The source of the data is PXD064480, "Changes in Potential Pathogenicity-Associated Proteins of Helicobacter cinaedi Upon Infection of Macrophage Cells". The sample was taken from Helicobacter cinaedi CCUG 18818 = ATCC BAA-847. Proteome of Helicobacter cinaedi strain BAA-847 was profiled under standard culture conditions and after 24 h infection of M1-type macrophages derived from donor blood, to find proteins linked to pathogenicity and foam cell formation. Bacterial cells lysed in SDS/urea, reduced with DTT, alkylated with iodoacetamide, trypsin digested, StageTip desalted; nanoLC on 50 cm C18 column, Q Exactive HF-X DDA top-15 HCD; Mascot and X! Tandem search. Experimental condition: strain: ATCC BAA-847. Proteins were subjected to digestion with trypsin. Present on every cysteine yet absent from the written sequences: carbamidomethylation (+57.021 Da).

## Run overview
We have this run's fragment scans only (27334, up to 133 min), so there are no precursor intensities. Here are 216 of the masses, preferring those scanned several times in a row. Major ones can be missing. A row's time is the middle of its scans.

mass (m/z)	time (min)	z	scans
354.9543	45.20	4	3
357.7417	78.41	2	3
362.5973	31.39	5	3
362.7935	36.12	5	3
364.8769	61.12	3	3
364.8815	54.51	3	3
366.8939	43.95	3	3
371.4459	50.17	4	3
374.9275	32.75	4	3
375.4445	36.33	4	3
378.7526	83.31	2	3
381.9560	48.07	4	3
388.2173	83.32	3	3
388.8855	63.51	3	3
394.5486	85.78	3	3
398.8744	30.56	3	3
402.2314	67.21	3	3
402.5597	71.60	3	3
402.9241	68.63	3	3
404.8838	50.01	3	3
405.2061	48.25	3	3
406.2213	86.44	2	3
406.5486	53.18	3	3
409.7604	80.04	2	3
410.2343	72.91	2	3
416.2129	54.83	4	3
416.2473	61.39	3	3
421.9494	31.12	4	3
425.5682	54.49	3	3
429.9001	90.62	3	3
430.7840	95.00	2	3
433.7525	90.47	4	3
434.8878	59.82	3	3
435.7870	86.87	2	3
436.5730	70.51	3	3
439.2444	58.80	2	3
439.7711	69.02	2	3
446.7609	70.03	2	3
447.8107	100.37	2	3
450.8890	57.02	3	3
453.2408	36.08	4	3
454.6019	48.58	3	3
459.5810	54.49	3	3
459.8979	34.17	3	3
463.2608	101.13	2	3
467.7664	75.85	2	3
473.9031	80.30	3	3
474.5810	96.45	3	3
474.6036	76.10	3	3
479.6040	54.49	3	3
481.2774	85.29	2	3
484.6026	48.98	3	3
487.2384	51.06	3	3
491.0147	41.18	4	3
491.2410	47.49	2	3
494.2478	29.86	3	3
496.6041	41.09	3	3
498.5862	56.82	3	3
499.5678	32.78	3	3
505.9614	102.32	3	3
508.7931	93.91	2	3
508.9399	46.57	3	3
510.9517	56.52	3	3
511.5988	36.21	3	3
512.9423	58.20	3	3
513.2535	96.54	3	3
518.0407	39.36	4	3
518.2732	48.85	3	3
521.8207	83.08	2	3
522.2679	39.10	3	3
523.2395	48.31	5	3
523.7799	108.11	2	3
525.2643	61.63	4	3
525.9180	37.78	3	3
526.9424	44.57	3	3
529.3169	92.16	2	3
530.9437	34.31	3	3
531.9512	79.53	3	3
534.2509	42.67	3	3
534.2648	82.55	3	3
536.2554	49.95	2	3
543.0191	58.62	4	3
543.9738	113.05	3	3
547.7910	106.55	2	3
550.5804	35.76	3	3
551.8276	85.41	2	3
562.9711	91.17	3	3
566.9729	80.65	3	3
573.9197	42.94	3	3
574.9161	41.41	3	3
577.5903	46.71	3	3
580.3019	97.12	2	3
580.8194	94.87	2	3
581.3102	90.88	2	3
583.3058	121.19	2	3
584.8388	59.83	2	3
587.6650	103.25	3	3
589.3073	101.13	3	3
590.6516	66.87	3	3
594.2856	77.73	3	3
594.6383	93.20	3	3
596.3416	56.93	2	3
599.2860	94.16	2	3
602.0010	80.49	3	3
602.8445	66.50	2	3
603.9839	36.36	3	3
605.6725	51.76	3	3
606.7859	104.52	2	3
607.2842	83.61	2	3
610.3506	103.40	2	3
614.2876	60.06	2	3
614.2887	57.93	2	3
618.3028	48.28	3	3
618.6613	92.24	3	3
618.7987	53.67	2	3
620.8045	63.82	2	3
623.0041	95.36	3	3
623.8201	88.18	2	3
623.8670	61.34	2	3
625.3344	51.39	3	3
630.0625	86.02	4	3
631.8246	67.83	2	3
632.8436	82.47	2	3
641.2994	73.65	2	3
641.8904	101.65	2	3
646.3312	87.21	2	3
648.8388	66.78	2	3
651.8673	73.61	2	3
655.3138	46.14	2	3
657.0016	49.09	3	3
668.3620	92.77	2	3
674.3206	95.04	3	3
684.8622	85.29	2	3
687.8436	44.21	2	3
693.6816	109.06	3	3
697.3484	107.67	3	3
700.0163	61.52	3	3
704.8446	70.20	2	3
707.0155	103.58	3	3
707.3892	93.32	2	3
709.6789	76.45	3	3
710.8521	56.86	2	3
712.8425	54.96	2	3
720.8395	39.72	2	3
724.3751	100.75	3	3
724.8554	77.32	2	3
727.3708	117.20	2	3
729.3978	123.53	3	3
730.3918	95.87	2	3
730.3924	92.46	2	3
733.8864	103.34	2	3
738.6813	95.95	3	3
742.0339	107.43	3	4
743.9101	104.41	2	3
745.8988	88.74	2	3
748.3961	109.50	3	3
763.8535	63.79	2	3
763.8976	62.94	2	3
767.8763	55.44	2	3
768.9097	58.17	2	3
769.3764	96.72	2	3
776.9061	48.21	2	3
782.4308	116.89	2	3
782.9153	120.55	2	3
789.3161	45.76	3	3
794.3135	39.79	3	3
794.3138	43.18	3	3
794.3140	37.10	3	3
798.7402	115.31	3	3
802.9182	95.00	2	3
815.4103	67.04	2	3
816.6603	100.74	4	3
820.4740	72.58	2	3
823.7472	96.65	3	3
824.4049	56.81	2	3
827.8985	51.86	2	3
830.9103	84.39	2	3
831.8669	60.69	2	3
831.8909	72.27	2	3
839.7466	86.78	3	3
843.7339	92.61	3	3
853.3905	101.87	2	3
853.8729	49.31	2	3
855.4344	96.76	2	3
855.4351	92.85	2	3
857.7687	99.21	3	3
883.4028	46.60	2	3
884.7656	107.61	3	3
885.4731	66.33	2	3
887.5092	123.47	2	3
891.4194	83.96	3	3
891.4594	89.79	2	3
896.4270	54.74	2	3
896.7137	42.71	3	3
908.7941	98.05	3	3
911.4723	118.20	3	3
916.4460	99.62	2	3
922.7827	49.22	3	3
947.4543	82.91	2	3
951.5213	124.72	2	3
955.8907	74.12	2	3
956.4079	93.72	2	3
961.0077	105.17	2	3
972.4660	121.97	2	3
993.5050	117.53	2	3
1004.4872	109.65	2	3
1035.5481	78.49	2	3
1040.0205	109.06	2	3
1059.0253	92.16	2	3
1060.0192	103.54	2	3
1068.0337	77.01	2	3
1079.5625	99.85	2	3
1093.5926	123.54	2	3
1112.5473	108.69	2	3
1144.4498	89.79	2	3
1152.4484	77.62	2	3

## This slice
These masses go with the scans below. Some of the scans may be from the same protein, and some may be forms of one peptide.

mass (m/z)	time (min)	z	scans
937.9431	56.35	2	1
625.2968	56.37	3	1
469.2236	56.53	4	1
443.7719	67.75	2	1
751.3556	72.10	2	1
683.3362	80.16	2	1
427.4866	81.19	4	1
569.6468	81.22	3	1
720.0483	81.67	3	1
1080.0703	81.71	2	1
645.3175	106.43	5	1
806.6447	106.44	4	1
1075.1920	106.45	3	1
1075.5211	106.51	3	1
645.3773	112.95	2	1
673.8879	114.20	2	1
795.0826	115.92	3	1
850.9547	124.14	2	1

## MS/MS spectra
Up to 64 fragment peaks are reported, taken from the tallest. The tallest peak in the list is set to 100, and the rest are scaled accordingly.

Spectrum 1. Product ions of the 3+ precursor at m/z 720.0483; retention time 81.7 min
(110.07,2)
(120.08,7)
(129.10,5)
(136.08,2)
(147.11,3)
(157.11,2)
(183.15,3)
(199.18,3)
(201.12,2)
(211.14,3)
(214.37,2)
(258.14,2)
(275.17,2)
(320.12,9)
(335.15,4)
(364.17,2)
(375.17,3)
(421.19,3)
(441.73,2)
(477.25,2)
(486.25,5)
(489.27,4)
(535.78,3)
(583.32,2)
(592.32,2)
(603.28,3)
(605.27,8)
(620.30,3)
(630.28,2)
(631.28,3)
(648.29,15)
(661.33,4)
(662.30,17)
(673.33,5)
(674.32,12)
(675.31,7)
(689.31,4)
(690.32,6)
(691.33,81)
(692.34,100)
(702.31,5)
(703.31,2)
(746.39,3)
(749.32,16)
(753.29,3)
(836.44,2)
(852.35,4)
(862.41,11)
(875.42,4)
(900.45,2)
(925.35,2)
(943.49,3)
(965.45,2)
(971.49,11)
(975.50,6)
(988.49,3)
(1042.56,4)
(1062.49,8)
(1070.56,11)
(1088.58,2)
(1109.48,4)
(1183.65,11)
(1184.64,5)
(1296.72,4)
Peptide candidates:
1) SREALGQTGAVLIISGPSGCGK, 99%
Protein: Guanylate kinase (gmk, A0AAI8MKT1)
Ion assignments:
mz,ion
147.11,y1 +K
364.17,y3 +CG
421.19,y4 +G
605.27,y6 +PS
662.30,y7 +G
749.32,y8 +S
375.17,y8^2+
862.41,y9 +I
975.50,y10 +I
1088.58,y11 +L
900.45,b9
971.49,b10 +A
486.25,b10^2+
1070.56,b11 +V
535.78,b11^2+
1183.65,b12 +L
592.32,b12^2+
1296.72,b13 +I
129.10,y1-H2O
441.73,b9-H2O^2+
477.25,b10-H2O^2+
583.32,b12-H2O^2+
1042.56,a11
258.14,int. ISG

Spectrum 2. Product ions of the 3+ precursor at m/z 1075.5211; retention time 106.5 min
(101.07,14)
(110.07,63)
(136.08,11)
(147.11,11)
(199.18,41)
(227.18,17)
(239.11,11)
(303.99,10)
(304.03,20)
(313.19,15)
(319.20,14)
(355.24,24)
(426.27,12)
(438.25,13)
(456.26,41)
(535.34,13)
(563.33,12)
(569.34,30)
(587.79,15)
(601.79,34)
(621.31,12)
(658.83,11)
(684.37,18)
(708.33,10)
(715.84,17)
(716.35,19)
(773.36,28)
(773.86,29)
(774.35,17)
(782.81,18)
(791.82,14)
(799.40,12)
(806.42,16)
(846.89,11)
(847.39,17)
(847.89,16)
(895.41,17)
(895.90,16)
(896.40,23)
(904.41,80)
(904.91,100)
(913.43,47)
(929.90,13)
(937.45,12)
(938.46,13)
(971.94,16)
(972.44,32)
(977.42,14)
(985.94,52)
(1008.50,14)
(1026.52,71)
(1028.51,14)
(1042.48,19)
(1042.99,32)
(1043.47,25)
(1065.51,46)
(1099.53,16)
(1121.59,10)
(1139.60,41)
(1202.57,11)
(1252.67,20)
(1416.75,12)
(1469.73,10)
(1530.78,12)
Peptide candidates:
1) LIQAHNEMQHIDDFDYLIINDDIHTAK picked at isotope +2, 99%
Protein: Guanylate kinase (gmk, A0AAI8MKT1)
Ion assignments:
mz,ion
147.11,y1 +K
319.20,y3 +TA
456.26,y4 +H
569.34,y5 +I
684.37,y6 +D
799.40,y7 +D
913.43,y8 +N
1026.52,y9 +I
1139.60,y10 +I
1530.78,y13 +DYL
227.18,b2 +LI
355.24,b3 +Q
426.27,b4 +A
563.33,b5 +H
806.42,b7 +NE
937.45,b8 +M
1065.51,b9 +Q
1202.57,b10 +H
601.79,b10^2+
715.84,b12^2+ +ID
773.36,b13^2+ +D
846.89,b14^2+ +F
904.41,b15^2+ +D
985.94,b16^2+ +Y
1042.48,b17^2+ +L
438.25,y4-H2O
1008.50,y9-H2O
1121.59,y10-H2O
895.41,b15-H2O^2+
895.90,b15-NH3^2+
977.42,b16-NH3^2+
199.18,a2
535.34,a5
239.11,int. HT
313.19,int. IQA
101.07,Q immonium
110.07,H immonium
136.08,Y immonium
773.86,b13^2+ isotope
847.39,b14^2+ isotope
896.40,b15-NH3^2+ isotope
904.91,b15^2+ isotope
1042.99,b17^2+ isotope

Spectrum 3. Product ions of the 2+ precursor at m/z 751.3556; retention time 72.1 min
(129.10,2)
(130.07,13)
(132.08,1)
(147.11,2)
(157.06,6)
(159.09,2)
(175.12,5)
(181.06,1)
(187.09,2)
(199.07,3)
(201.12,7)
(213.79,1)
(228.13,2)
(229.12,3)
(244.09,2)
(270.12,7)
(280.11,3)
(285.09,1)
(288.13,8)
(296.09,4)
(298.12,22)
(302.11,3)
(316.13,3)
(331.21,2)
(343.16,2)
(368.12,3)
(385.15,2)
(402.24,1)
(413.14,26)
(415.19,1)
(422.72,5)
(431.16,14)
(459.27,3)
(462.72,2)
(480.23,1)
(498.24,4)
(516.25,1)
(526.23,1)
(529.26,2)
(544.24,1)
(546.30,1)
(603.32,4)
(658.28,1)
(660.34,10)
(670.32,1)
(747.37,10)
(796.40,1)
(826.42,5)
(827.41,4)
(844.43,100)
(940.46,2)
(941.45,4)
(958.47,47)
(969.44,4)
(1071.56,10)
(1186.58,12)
Peptide candidates:
1) EWDINPSGGSGAGVR, 99%
Protein: Probable cytosol aminopeptidase (pepA, A0ABN0BAT5)
Ion assignments:
mz,ion
175.12,y1 +R
331.21,y3 +GV
402.24,y4 +A
459.27,y5 +G
546.30,y6 +S
603.32,y7 +G
660.34,y8 +G
747.37,y9 +S
844.43,y10 +P
422.72,y10^2+
958.47,y11 +N
1071.56,y12 +I
1186.58,y13 +D
316.13,b2 +EW
431.16,b3 +D
544.24,b4 +I
658.28,b5 +N
826.42,y10-H2O
827.41,y10-NH3
940.46,y11-H2O
941.45,y11-NH3
298.12,b2-H2O
413.14,b3-H2O
526.23,b4-H2O
288.13,a2
516.25,a4
201.12,int. DI-CO
228.13,int. IN
229.12,int. DI
302.11,int. WD
343.16,int. DIN
415.19,int. WDI
159.09,W immonium

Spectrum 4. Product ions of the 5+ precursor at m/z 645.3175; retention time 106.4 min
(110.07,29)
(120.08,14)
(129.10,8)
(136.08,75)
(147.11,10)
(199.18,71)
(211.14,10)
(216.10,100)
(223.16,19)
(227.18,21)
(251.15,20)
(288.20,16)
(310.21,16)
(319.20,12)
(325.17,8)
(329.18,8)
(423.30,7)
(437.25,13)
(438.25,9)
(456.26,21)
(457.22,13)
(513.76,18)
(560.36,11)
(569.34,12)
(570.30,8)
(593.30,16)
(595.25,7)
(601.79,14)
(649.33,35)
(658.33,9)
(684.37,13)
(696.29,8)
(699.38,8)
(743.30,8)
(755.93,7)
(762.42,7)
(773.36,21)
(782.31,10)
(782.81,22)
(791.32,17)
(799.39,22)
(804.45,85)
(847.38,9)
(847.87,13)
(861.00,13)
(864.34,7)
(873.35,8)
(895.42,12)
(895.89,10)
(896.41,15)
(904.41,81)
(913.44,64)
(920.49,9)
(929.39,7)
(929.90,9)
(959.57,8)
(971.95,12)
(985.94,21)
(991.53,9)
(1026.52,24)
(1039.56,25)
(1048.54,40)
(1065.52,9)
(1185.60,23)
Peptide candidates:
1) LIQAHNEMQHIDDFDYLIINDDIHTAK, 99%
Protein: Guanylate kinase (gmk, A0AAI8MKT1)
Ion assignments:
mz,ion
147.11,y1 +K
319.20,y3 +TA
456.26,y4 +H
569.34,y5 +I
684.37,y6 +D
799.39,y7 +D
913.44,y8 +N
457.22,y8^2+
1026.52,y9 +I
513.76,y9^2+
570.30,y10^2+ +I
227.18,b2 +LI
1065.52,b9
601.79,b10^2+ +H
658.33,b11^2+ +I
773.36,b13^2+ +DD
904.41,b15^2+ +FD
985.94,b16^2+ +Y
129.10,y1-H2O
438.25,y4-H2O
895.42,y8-H2O
896.41,y8-NH3
699.38,y12-H2O^2+
649.33,b11-H2O^2+
895.89,b15-NH3^2+
199.18,a2
223.16,int. HI-CO
251.15,int. HI
110.07,H immonium
120.08,F immonium
136.08,Y immonium
Further peaks fit a co-eluting peptide: TNIPLVLHGASAIPDYVR (3+), giving b2 216.10, b3 329.18, y3 437.25, y6 762.42, y8 920.49, y9 991.53, y10 1048.54, y11 1185.60

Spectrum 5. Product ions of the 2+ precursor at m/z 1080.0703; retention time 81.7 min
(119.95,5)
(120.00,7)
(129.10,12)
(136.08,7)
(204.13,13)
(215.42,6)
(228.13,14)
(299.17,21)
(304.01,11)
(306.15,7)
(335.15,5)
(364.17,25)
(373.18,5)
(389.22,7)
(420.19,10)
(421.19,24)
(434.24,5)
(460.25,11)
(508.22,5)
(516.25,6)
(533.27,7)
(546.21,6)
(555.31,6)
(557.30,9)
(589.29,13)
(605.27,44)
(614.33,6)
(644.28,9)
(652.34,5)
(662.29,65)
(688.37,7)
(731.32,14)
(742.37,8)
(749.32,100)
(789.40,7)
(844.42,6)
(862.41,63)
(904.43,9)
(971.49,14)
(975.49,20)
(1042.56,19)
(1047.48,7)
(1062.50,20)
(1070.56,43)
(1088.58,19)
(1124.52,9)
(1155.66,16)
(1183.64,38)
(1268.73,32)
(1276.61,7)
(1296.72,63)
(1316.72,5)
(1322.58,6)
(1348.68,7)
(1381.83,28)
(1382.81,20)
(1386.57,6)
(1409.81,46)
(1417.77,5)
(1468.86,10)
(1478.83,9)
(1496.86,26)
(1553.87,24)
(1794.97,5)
Peptide candidates:
1) SREALGQTGAVLIISGPSGCGK picked at isotope +1, 99%
Protein: Guanylate kinase (gmk, A0AAI8MKT1)
Ion assignments:
mz,ion
204.13,y2 +GK
364.17,y3 +C
421.19,y4 +G
508.22,y5 +S
605.27,y6 +P
662.29,y7 +G
749.32,y8 +S
862.41,y9 +I
975.49,y10 +I
1088.58,y11 +L
373.18,b3 +SRE
557.30,b5 +AL
614.33,b6 +G
971.49,b10
1070.56,b11 +V
1183.64,b12 +L
1296.72,b13 +I
1409.81,b14 +I
1496.86,b15 +S
1553.87,b16 +G
1794.97,b19 +PSG
129.10,y1-H2O
644.28,y7-H2O
731.32,y8-H2O
1478.83,b15-H2O
1042.56,a11
1155.66,a12
1268.73,a13
228.13,int. GAV
299.17,int. LGQ

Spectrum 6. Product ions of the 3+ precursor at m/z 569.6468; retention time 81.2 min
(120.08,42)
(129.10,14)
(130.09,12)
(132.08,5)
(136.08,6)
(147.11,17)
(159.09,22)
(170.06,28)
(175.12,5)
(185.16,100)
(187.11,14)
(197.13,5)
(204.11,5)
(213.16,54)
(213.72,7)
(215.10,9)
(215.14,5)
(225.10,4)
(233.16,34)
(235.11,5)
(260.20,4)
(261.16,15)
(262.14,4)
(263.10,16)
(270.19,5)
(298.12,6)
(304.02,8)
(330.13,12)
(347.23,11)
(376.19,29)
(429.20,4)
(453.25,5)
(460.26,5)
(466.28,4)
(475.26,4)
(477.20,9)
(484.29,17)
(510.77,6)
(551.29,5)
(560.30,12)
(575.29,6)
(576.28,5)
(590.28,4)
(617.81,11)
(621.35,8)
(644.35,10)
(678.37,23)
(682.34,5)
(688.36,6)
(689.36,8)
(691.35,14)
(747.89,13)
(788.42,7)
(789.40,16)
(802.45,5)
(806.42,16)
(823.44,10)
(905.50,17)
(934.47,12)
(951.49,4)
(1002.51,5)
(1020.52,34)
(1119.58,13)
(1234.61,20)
Peptide candidates:
1) IVLFDVDVQGHHSIK, 99%
Protein: Guanylate kinase (gmk, A0AAI8MKT1)
Ion assignments:
mz,ion
147.11,y1 +K
260.20,y2 +I
347.23,y3 +S
484.29,y4 +H
621.35,y5 +H
678.37,y6 +G
806.42,y7 +Q
905.50,y8 +V
453.25,y8^2+
1020.52,y9 +D
510.77,y9^2+
1119.58,y10 +V
560.30,y10^2+
1234.61,y11 +D
617.81,y11^2+
691.35,y12^2+ +F
747.89,y13^2+ +L
213.16,b2 +IV
129.10,y1-H2O
130.09,y1-NH3
466.28,y4-H2O
788.42,y7-H2O
789.40,y7-NH3
1002.51,y9-H2O
551.29,y10-H2O^2+
682.34,y12-H2O^2+
185.16,a2
187.11,int. DV-CO
215.10,int. DV
225.10,int. HS
233.16,int. LF-CO
235.11,int. FD-CO
261.16,int. LF
263.10,int. FD
330.13,int. DVD
376.19,int. LFD
429.20,int. DVDV
475.26,int. VLFD
477.20,int. FDVD
120.08,F immonium

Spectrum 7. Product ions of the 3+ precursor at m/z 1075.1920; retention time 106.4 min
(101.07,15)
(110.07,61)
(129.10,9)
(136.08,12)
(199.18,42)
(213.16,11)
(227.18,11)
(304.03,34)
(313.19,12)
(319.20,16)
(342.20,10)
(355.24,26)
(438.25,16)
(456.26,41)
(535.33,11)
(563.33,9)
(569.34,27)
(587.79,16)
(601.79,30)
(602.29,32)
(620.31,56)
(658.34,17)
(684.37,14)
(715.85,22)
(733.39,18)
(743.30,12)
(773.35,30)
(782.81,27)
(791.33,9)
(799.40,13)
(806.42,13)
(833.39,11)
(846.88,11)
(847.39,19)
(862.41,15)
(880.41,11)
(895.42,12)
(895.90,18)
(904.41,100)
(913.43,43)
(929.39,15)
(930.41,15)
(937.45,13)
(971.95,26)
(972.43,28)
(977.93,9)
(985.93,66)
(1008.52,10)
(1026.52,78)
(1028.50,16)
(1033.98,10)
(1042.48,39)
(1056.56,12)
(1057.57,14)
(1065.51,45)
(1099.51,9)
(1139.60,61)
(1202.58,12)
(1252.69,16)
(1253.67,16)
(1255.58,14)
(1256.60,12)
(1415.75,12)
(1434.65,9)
Peptide candidates:
1) LIQAHNEMQHIDDFDYLIINDDIHTAK picked at isotope +1, 99%
Protein: Guanylate kinase (gmk, A0AAI8MKT1)
Ion assignments:
mz,ion
319.20,y3 +TAK
456.26,y4 +H
569.34,y5 +I
684.37,y6 +D
799.40,y7 +D
913.43,y8 +N
1026.52,y9 +I
1139.60,y10 +I
1252.69,y11 +L
1415.75,y12 +Y
1434.65,y24^2+
227.18,b2 +LI
355.24,b3 +Q
563.33,b5 +AH
806.42,b7 +NE
937.45,b8 +M
1065.51,b9 +Q
1202.58,b10 +H
601.79,b10^2+
658.34,b11^2+ +I
715.85,b12^2+ +D
773.35,b13^2+ +D
846.88,b14^2+ +F
904.41,b15^2+ +D
985.93,b16^2+ +Y
1042.48,b17^2+ +L
129.10,y1-H2O
438.25,y4-H2O
895.42,y8-H2O
1008.52,y9-H2O
895.90,b15-NH3^2+
1033.98,b17-NH3^2+
199.18,a2
535.33,a5
313.19,int. IQA
101.07,Q immonium
110.07,H immonium
136.08,Y immonium
602.29,b10^2+ isotope
847.39,b14^2+ isotope

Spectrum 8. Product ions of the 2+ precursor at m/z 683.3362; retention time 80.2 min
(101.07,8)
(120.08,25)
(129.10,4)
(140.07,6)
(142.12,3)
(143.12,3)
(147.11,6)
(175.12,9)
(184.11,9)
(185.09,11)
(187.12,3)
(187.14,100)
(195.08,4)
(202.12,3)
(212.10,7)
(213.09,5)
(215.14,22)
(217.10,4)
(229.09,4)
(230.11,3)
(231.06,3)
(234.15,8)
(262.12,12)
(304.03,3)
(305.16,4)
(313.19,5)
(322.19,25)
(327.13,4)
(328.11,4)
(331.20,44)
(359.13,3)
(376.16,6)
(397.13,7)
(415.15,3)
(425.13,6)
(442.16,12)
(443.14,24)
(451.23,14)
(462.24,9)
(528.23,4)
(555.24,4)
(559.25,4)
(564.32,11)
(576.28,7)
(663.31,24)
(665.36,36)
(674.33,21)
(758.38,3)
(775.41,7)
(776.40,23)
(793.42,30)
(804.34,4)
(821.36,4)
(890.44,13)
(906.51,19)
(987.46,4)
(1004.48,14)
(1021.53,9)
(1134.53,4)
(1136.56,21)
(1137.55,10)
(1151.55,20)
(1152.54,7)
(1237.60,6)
Peptide candidates:
1) QTDDLQTIEFR, 99%
Protein: Guanylate kinase (gmk, A0AAI8MKT1)
Ion assignments:
mz,ion
175.12,y1 +R
322.19,y2 +F
451.23,y3 +E
564.32,y4 +I
665.36,y5 +T
793.42,y6 +Q
906.51,y7 +L
1021.53,y8 +D
1136.56,y9 +D
1237.60,y10 +T
230.11,b2 +QT
305.16,y2-NH3
775.41,y6-H2O
776.40,y6-NH3
212.10,b2-H2O
213.09,b2-NH3
327.13,b3-H2O
328.11,b3-NH3
442.16,b4-H2O
443.14,b4-NH3
555.24,b5-H2O
101.07,a1
202.12,a2
674.33,p-H2O^2+
187.14,int. TI-CO
215.14,int. TI
231.06,int. DD
120.08,F immonium

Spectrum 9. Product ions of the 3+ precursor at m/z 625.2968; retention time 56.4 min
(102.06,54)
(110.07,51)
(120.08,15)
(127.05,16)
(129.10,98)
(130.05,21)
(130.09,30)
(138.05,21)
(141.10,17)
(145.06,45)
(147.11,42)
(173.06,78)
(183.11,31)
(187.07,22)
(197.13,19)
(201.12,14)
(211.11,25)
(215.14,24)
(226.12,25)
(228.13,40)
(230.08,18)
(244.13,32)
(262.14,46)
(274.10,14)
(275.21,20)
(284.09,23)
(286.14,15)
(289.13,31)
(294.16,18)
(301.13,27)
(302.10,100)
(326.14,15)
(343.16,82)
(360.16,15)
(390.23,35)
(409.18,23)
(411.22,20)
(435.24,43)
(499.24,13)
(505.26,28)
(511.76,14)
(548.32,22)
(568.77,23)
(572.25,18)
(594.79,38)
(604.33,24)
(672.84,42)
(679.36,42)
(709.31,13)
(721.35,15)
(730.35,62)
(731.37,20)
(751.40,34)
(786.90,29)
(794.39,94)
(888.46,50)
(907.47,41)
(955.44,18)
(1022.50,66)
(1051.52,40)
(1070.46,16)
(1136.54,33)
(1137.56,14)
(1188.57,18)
Peptide candidates:
1) DGEIDGVHYHFVDKDK, 99%
Protein: Guanylate kinase (gmk, A0AAI8MKT1)
Ion assignments:
mz,ion
147.11,y1 +K
262.14,y2 +D
390.23,y3 +K
505.26,y4 +D
604.33,y5 +V
751.40,y6 +F
888.46,y7 +H
1051.52,y8 +Y
594.79,y9^2+ +H
672.84,y11^2+ +GV
730.35,y12^2+ +D
786.90,y13^2+ +I
173.06,b2 +DG
302.10,b3 +E
129.10,y1-H2O
130.09,y1-NH3
244.13,y2-H2O
294.16,y5-NH3^2+
721.35,y12-H2O^2+
284.09,b3-H2O
145.06,a2
187.07,int. GE
286.14,int. IDG
301.13,int. HY
102.06,E immonium
110.07,H immonium
120.08,F immonium

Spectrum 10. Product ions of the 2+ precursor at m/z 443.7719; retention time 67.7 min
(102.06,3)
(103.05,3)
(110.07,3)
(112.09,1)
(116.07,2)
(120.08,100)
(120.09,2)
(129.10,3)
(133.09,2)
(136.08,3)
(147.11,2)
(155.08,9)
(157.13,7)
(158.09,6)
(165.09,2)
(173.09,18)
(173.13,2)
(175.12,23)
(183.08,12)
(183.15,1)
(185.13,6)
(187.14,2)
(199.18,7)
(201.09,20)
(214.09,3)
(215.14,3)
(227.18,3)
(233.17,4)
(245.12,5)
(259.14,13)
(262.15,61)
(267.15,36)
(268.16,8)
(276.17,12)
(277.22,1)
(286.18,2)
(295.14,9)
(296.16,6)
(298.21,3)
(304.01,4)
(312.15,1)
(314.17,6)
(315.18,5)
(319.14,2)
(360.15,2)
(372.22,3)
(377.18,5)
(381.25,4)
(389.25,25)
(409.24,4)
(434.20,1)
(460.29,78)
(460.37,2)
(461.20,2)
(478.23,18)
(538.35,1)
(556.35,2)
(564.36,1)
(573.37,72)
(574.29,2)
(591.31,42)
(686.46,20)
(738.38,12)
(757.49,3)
Peptide candidates:
1) EAILAITR, 99%
Protein: Guanylate kinase (gmk, A0AAI8MKT1)
Ion assignments:
mz,ion
175.12,y1 +R
276.17,y2 +T
389.25,y3 +I
460.29,y4 +A
573.37,y5 +L
686.46,y6 +I
757.49,y7 +A
201.09,b2 +EA
314.17,b3 +I
158.09,y1-NH3
259.14,y2-NH3
372.22,y3-NH3
556.35,y5-NH3
183.08,b2-H2O
296.16,b3-H2O
409.24,b4-H2O
102.06,a1
173.09,a2
286.18,a3
157.13,int. AI-CO
185.13,int. AI
187.14,int. IT-CO
199.18,int. IL-CO
215.14,int. IT
227.18,int. IL
298.21,int. AIL
112.09,R-NH3 immonium
Further peaks fit a co-eluting peptide: FFITDSR (2+), giving y2 262.15, b2 295.14, y3 377.18, y4 478.23, y5 591.31, y6 738.38

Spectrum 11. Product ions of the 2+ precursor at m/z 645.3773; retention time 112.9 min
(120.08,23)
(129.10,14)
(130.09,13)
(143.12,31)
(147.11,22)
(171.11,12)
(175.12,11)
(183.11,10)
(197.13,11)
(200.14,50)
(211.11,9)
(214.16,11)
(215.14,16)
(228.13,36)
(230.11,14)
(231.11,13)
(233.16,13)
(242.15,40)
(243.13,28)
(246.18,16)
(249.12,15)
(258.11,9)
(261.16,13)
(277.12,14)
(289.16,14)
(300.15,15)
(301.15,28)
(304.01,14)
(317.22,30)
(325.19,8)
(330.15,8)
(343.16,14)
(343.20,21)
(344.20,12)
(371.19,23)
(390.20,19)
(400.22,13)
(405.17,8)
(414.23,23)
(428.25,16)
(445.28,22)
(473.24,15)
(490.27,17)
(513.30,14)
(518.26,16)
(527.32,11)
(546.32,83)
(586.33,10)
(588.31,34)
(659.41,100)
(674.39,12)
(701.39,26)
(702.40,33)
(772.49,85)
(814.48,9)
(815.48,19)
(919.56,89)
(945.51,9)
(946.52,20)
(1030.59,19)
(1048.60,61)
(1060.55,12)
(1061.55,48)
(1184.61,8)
Peptide candidates:
1) AGIEFILTQAVK, 99%
Protein: Probable cytosol aminopeptidase (pepA, A0ABN0BAT5)
Ion assignments:
mz,ion
147.11,y1 +K
246.18,y2 +V
317.22,y3 +A
445.28,y4 +Q
546.32,y5 +T
659.41,y6 +L
772.49,y7 +I
919.56,y8 +F
1048.60,y9 +E
242.15,b3 +AGI
371.19,b4 +E
518.26,b5 +F
129.10,y1-H2O
130.09,y1-NH3
428.25,y4-NH3
1030.59,y9-H2O
214.16,a3
343.20,a4
490.27,a5
143.12,int. GI-CO
171.11,int. GI
197.13,int. LT-H2O
215.14,int. LT
230.11,int. TQ
233.16,int. FI-CO
243.13,int. IE
249.12,int. EF-CO
261.16,int. FI
277.12,int. EF
300.15,int. GIE
301.15,int. TQA
390.20,int. IEF
400.22,int. TQAV
414.23,int. LTQA
120.08,F immonium

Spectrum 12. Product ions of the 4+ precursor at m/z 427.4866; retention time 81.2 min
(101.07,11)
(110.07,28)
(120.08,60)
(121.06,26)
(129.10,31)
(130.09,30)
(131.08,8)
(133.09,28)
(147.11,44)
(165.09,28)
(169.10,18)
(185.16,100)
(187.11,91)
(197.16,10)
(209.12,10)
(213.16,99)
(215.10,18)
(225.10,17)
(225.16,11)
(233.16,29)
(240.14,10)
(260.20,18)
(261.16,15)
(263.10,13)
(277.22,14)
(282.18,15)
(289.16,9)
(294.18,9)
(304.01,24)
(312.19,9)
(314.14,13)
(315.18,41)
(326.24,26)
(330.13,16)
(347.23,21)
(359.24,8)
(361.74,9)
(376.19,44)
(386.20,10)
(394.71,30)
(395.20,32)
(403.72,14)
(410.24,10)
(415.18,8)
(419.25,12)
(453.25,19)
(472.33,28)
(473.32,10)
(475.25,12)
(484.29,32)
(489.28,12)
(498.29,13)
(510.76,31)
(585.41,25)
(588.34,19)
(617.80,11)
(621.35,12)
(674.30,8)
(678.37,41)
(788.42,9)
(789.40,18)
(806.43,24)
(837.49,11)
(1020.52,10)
The same neutral mass as scan 6, at another charge and at about the same time. Shared peaks include that scan's y4, y5, y6, y7, y8^2+, y9, y9^2+ and y11^2+.
Peptide candidates:
1) IVLFDVDVQGHHSIK, 99%
Protein: Guanylate kinase (gmk, A0AAI8MKT1)
Ion assignments:
mz,ion
147.11,y1 +K
260.20,y2 +I
347.23,y3 +S
484.29,y4 +H
621.35,y5 +H
678.37,y6 +G
806.43,y7 +Q
403.72,y7^2+
453.25,y8^2+ +V
1020.52,y9 +D
510.76,y9^2+
617.80,y11^2+ +DV
213.16,b2 +IV
326.24,b3 +L
473.32,b4 +F
588.34,b5 +D
129.10,y1-H2O
130.09,y1-NH3
788.42,y7-H2O
789.40,y7-NH3
394.71,y7-H2O^2+
395.20,y7-NH3^2+
185.16,a2
187.11,int. DV-CO
215.10,int. DV
225.10,int. HS
233.16,int. LF-CO
261.16,int. LF
263.10,int. FD
330.13,int. DVD
376.19,int. LFD
475.25,int. VLFD
101.07,Q immonium
110.07,H immonium
120.08,F immonium

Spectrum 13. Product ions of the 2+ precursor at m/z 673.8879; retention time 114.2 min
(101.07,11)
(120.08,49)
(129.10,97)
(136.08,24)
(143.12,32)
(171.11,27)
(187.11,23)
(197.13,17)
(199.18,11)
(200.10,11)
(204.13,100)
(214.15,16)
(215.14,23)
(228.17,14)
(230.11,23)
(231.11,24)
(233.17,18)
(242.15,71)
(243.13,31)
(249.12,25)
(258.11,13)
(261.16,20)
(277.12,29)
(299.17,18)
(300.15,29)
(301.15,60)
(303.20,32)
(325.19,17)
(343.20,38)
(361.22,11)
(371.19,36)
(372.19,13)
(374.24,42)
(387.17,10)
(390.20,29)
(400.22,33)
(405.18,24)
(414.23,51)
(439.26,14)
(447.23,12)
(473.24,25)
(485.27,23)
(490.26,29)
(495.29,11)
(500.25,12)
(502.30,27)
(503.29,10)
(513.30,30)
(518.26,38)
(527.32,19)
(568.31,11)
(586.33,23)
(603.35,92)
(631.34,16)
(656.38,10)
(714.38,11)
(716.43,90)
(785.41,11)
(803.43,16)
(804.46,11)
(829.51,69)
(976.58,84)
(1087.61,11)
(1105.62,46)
Relative to scan 11, the neutral mass is about 57.02 Da heavier. Shared peaks include that scan's b3, b4 and b5. Shifted by that mass: that scan's y1 to 204.13 (y2 here), y2 to 303.20 (y3 here), y3 to 374.24 (y4 here), y4 to 502.30 (y5 here), y5 to 603.35 (y6 here).
Peptide candidates:
1) AGIEFILTQAVKG, 99%
Protein: Probable cytosol aminopeptidase (pepA, A0ABN0BAT5)
Ion assignments:
mz,ion
204.13,y2 +KG
303.20,y3 +V
374.24,y4 +A
502.30,y5 +Q
603.35,y6 +T
716.43,y7 +L
829.51,y8 +I
976.58,y9 +F
1105.62,y10 +E
242.15,b3 +AGI
371.19,b4 +E
518.26,b5 +F
631.34,b6 +I
187.11,y2-NH3
485.27,y5-NH3
1087.61,y10-H2O
500.25,b5-H2O
101.07,a2
214.15,a3
343.20,a4
490.26,a5
143.12,int. GI-CO
171.11,int. GI
197.13,int. LT-H2O
200.10,int. QA
215.14,int. LT
228.17,int. VK
230.11,int. TQ
233.17,int. FI-CO
243.13,int. IE
249.12,int. EF-CO
261.16,int. FI
277.12,int. EF
299.17,int. QAV
300.15,int. GIE
301.15,int. TQA
372.19,int. IEF-H2O
390.20,int. IEF
400.22,int. TQAV
414.23,int. LTQA
447.23,int. GIEF
503.29,int. IEFI
120.08,F immonium

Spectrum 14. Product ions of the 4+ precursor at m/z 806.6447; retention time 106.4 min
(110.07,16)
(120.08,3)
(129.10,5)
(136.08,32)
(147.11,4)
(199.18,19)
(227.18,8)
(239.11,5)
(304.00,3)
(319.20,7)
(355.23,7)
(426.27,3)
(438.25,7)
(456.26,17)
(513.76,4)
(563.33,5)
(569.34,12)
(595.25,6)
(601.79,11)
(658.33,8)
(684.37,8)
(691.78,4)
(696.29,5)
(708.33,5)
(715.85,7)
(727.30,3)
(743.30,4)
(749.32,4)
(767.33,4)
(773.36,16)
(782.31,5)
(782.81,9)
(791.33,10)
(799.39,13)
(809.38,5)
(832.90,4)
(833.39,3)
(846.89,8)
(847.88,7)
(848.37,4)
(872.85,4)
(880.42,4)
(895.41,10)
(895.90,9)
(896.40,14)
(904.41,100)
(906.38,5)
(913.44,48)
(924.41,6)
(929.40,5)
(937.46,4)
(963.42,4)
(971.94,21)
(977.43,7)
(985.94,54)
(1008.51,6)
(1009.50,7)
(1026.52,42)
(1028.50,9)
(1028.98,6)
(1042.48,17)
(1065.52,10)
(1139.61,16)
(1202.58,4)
Peptide candidates:
1) LIQAHNEMQHIDDFDYLIINDDIHTAK picked at isotope +1, 99%
Protein: Guanylate kinase (gmk, A0AAI8MKT1)
Ion assignments:
mz,ion
147.11,y1 +K
319.20,y3 +TA
456.26,y4 +H
569.34,y5 +I
684.37,y6 +D
799.39,y7 +D
913.44,y8 +N
1026.52,y9 +I
513.76,y9^2+
1139.61,y10 +I
227.18,b2 +LI
355.23,b3 +Q
426.27,b4 +A
563.33,b5 +H
937.46,b8 +NEM
1065.52,b9 +Q
1202.58,b10 +H
601.79,b10^2+
658.33,b11^2+ +I
715.85,b12^2+ +D
773.36,b13^2+ +D
846.89,b14^2+ +F
904.41,b15^2+ +D
985.94,b16^2+ +Y
1042.48,b17^2+ +L
129.10,y1-H2O
438.25,y4-H2O
896.40,y8-NH3
1008.51,y9-H2O
1009.50,y9-NH3
895.90,b15-NH3^2+
977.43,b16-NH3^2+
199.18,a2
239.11,int. HT
110.07,H immonium
120.08,F immonium
136.08,Y immonium

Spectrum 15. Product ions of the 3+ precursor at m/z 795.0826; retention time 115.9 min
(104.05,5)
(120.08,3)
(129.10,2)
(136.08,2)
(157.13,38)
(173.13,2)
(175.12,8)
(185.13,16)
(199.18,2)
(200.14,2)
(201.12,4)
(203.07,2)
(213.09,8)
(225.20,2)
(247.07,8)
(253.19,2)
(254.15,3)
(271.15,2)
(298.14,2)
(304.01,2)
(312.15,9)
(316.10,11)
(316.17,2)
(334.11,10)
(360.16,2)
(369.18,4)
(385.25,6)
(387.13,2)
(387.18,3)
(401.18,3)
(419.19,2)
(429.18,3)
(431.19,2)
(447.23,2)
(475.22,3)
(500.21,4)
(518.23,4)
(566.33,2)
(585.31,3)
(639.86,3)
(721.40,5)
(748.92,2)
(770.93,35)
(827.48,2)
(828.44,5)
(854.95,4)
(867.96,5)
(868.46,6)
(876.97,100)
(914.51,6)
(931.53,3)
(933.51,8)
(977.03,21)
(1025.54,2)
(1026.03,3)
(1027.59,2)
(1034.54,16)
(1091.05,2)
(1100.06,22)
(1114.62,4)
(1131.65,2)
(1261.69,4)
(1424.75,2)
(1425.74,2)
Peptide candidates:
1) AIMDSIPDVYFSISTTTRPIR, 99%
Protein: Guanylate kinase (gmk, A0AAI8MKT1)
Ion assignments:
mz,ion
175.12,y1 +R
385.25,y3 +PI
931.53,y8
1131.65,y10 +SI
566.33,y10^2+
639.86,y11^2+ +F
721.40,y12^2+ +Y
770.93,y13^2+ +V
828.44,y14^2+ +D
876.97,y15^2+ +P
933.51,y16^2+ +I
977.03,y17^2+ +S
1034.54,y18^2+ +D
1100.06,y19^2+ +M
185.13,b2 +AI
316.17,b3 +M
431.19,b4 +D
518.23,b5 +S
827.48,y7-NH3
914.51,y8-NH3
1027.59,y9-NH3
1114.62,y10-NH3
1261.69,y11-NH3
1424.75,y12-NH3
867.96,y15-H2O^2+
868.46,y15-NH3^2+
1025.54,y18-H2O^2+
1026.03,y18-NH3^2+
1091.05,y19-H2O^2+
157.13,a2
173.13,int. SI-CO
201.12,int. SI
203.07,int. DS
213.09,int. PD
247.07,int. MD
312.15,int. PDV
316.10,int. MDS-H2O
334.11,int. MDS
360.16,int. IMD
475.22,int. PDVY
104.05,M immonium
120.08,F immonium
136.08,Y immonium
1425.74,y12-NH3 isotope

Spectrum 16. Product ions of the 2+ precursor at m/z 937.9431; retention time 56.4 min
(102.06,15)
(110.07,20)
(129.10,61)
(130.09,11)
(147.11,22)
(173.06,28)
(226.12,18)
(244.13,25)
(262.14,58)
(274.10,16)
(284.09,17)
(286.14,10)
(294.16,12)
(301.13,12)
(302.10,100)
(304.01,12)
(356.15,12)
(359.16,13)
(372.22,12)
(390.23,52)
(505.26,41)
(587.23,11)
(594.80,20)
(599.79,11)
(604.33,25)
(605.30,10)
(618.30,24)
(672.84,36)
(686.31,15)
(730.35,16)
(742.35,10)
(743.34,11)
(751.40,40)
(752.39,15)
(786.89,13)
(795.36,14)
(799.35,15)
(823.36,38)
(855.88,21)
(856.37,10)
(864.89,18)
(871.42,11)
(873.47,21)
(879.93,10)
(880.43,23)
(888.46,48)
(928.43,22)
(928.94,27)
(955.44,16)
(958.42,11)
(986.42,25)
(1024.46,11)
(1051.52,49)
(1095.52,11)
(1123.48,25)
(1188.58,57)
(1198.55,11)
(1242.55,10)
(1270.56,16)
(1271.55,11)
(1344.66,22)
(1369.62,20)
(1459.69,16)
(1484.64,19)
Peptide candidates:
1) DGEIDGVHYHFVDKDK picked at isotope +1, 99%
Protein: Guanylate kinase (gmk, A0AAI8MKT1)
Ion assignments:
mz,ion
147.11,y1 +K
262.14,y2 +D
390.23,y3 +K
505.26,y4 +D
604.33,y5 +V
751.40,y6 +F
888.46,y7 +H
1051.52,y8 +Y
1188.58,y9 +H
594.80,y9^2+
1344.66,y11 +GV
672.84,y11^2+
1459.69,y12 +D
730.35,y12^2+
786.89,y13^2+ +I
879.93,y15^2+ +GE
173.06,b2 +DG
302.10,b3 +E
587.23,b6 +IDG
686.31,b7 +V
823.36,b8 +H
986.42,b9 +Y
1123.48,b10 +H
1270.56,b11 +F
1369.62,b12 +V
1484.64,b13 +D
129.10,y1-H2O
130.09,y1-NH3
244.13,y2-H2O
372.22,y3-H2O
871.42,y7-NH3
284.09,b3-H2O
855.88,b15-NH3^2+
274.10,a3
795.36,a8
958.42,a9
1242.55,a11
928.43,p-H2O^2+
928.94,p-NH3^2+
286.14,int. IDG
294.16,int. GVH
301.13,int. HY
359.16,int. DKD
102.06,E immonium
110.07,H immonium
880.43,y15^2+ isotope

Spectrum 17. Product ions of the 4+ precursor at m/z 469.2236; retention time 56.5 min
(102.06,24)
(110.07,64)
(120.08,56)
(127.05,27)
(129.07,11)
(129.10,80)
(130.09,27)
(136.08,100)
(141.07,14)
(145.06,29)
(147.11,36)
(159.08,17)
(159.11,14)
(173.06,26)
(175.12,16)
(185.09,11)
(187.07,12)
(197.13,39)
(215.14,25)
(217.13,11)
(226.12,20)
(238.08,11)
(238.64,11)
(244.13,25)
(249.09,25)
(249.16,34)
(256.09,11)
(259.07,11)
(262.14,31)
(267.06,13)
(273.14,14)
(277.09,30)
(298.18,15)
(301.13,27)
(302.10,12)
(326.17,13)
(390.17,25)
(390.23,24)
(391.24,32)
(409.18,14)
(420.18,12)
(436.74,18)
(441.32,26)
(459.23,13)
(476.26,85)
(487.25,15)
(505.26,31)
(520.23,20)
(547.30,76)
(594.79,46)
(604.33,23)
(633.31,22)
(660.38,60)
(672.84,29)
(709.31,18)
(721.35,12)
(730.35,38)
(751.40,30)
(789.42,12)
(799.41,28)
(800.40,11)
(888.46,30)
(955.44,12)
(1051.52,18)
The same neutral mass as scan 9, in a different charge state and at about the same time. Shared peaks include scan 9's y4, y5, y6, y7, y8, y9^2+, y11^2+ and y12^2+.
Peptide candidates:
1) DGEIDGVHYHFVDKDK, 99%
Protein: Guanylate kinase (gmk, A0AAI8MKT1)
Ion assignments:
mz,ion
147.11,y1 +K
262.14,y2 +D
390.23,y3 +K
505.26,y4 +D
604.33,y5 +V
751.40,y6 +F
888.46,y7 +H
1051.52,y8 +Y
594.79,y9^2+ +H
672.84,y11^2+ +GV
730.35,y12^2+ +D
173.06,b2 +DG
302.10,b3 +E
129.10,y1-H2O
130.09,y1-NH3
244.13,y2-H2O
721.35,y12-H2O^2+
145.06,a2
159.08,int. GE-CO
187.07,int. GE
273.14,int. HY-CO
301.13,int. HY
409.18,int. DGVH
102.06,E immonium
110.07,H immonium
120.08,F immonium
136.08,Y immonium

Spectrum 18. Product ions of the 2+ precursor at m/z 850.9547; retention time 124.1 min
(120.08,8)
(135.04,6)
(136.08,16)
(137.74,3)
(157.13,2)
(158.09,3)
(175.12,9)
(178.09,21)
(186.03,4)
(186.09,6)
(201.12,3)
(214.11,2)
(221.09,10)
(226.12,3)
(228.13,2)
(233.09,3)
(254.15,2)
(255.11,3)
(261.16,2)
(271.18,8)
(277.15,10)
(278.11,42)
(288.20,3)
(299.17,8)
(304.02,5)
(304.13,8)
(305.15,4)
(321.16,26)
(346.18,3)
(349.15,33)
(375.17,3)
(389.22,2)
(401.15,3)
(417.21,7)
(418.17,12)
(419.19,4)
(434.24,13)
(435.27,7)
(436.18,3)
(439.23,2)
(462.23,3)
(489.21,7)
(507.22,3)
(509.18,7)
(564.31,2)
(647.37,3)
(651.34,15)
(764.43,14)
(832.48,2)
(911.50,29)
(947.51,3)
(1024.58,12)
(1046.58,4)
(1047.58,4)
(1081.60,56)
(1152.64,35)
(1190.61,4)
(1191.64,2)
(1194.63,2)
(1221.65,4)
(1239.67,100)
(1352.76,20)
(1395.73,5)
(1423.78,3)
Peptide candidates:
1) YGGAISAGLFLSEFIR, 99%
Protein: Probable cytosol aminopeptidase (pepA, A0ABN0BAT5)
Ion assignments:
mz,ion
175.12,y1 +R
288.20,y2 +I
435.27,y3 +F
564.31,y4 +E
651.34,y5 +S
764.43,y6 +L
911.50,y7 +F
1024.58,y8 +L
1081.60,y9 +G
1152.64,y10 +A
1239.67,y11 +S
1352.76,y12 +I
221.09,b2 +YG
278.11,b3 +G
349.15,b4 +A
462.23,b5 +I
158.09,y1-NH3
271.18,y2-NH3
1221.65,y11-H2O
321.16,a4
434.24,a5
186.09,int. GGA
201.12,int. IS
261.16,int. LF
299.17,int. GGAI
389.22,int. AGLF
120.08,F immonium
136.08,Y immonium

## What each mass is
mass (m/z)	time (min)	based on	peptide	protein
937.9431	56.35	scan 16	DGEIDGVHYHFVDKDK picked at isotope +1	gmk
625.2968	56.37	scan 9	DGEIDGVHYHFVDKDK	gmk
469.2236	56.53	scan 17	DGEIDGVHYHFVDKDK	gmk
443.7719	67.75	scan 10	EAILAITR	gmk
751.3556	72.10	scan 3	EWDINPSGGSGAGVR	pepA
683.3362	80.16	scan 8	QTDDLQTIEFR	gmk
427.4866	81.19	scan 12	IVLFDVDVQGHHSIK	gmk
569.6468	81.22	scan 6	IVLFDVDVQGHHSIK	gmk
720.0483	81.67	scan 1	SREALGQTGAVLIISGPSGCGK	gmk
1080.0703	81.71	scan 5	SREALGQTGAVLIISGPSGCGK picked at isotope +1	gmk
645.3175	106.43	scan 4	LIQAHNEMQHIDDFDYLIINDDIHTAK	gmk
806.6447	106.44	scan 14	LIQAHNEMQHIDDFDYLIINDDIHTAK picked at isotope +1	gmk
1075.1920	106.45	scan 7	LIQAHNEMQHIDDFDYLIINDDIHTAK picked at isotope +1	gmk
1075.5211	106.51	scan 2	LIQAHNEMQHIDDFDYLIINDDIHTAK picked at isotope +2	gmk
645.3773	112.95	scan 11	AGIEFILTQAVK	pepA
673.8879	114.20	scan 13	AGIEFILTQAVKG	pepA
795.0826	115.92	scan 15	AIMDSIPDVYFSISTTTRPIR	gmk
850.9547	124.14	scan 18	YGGAISAGLFLSEFIR	pepA

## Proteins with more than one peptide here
- Scans 1, 2, 4, 5, 6, 7, 8, 9, 10, 12, 14, 15, 16 and 17: 7 peptides of Guanylate kinase (gmk, A0AAI8MKT1). These scans cover residues 2-23, 29-65, 102-116 and 144-189 of its 208 residues.
- Scans 3, 11, 13 and 18: 4 peptides of Probable cytosol aminopeptidase (pepA, A0ABN0BAT5). These scans cover residues 409-424 and 445-472 of its 472 residues.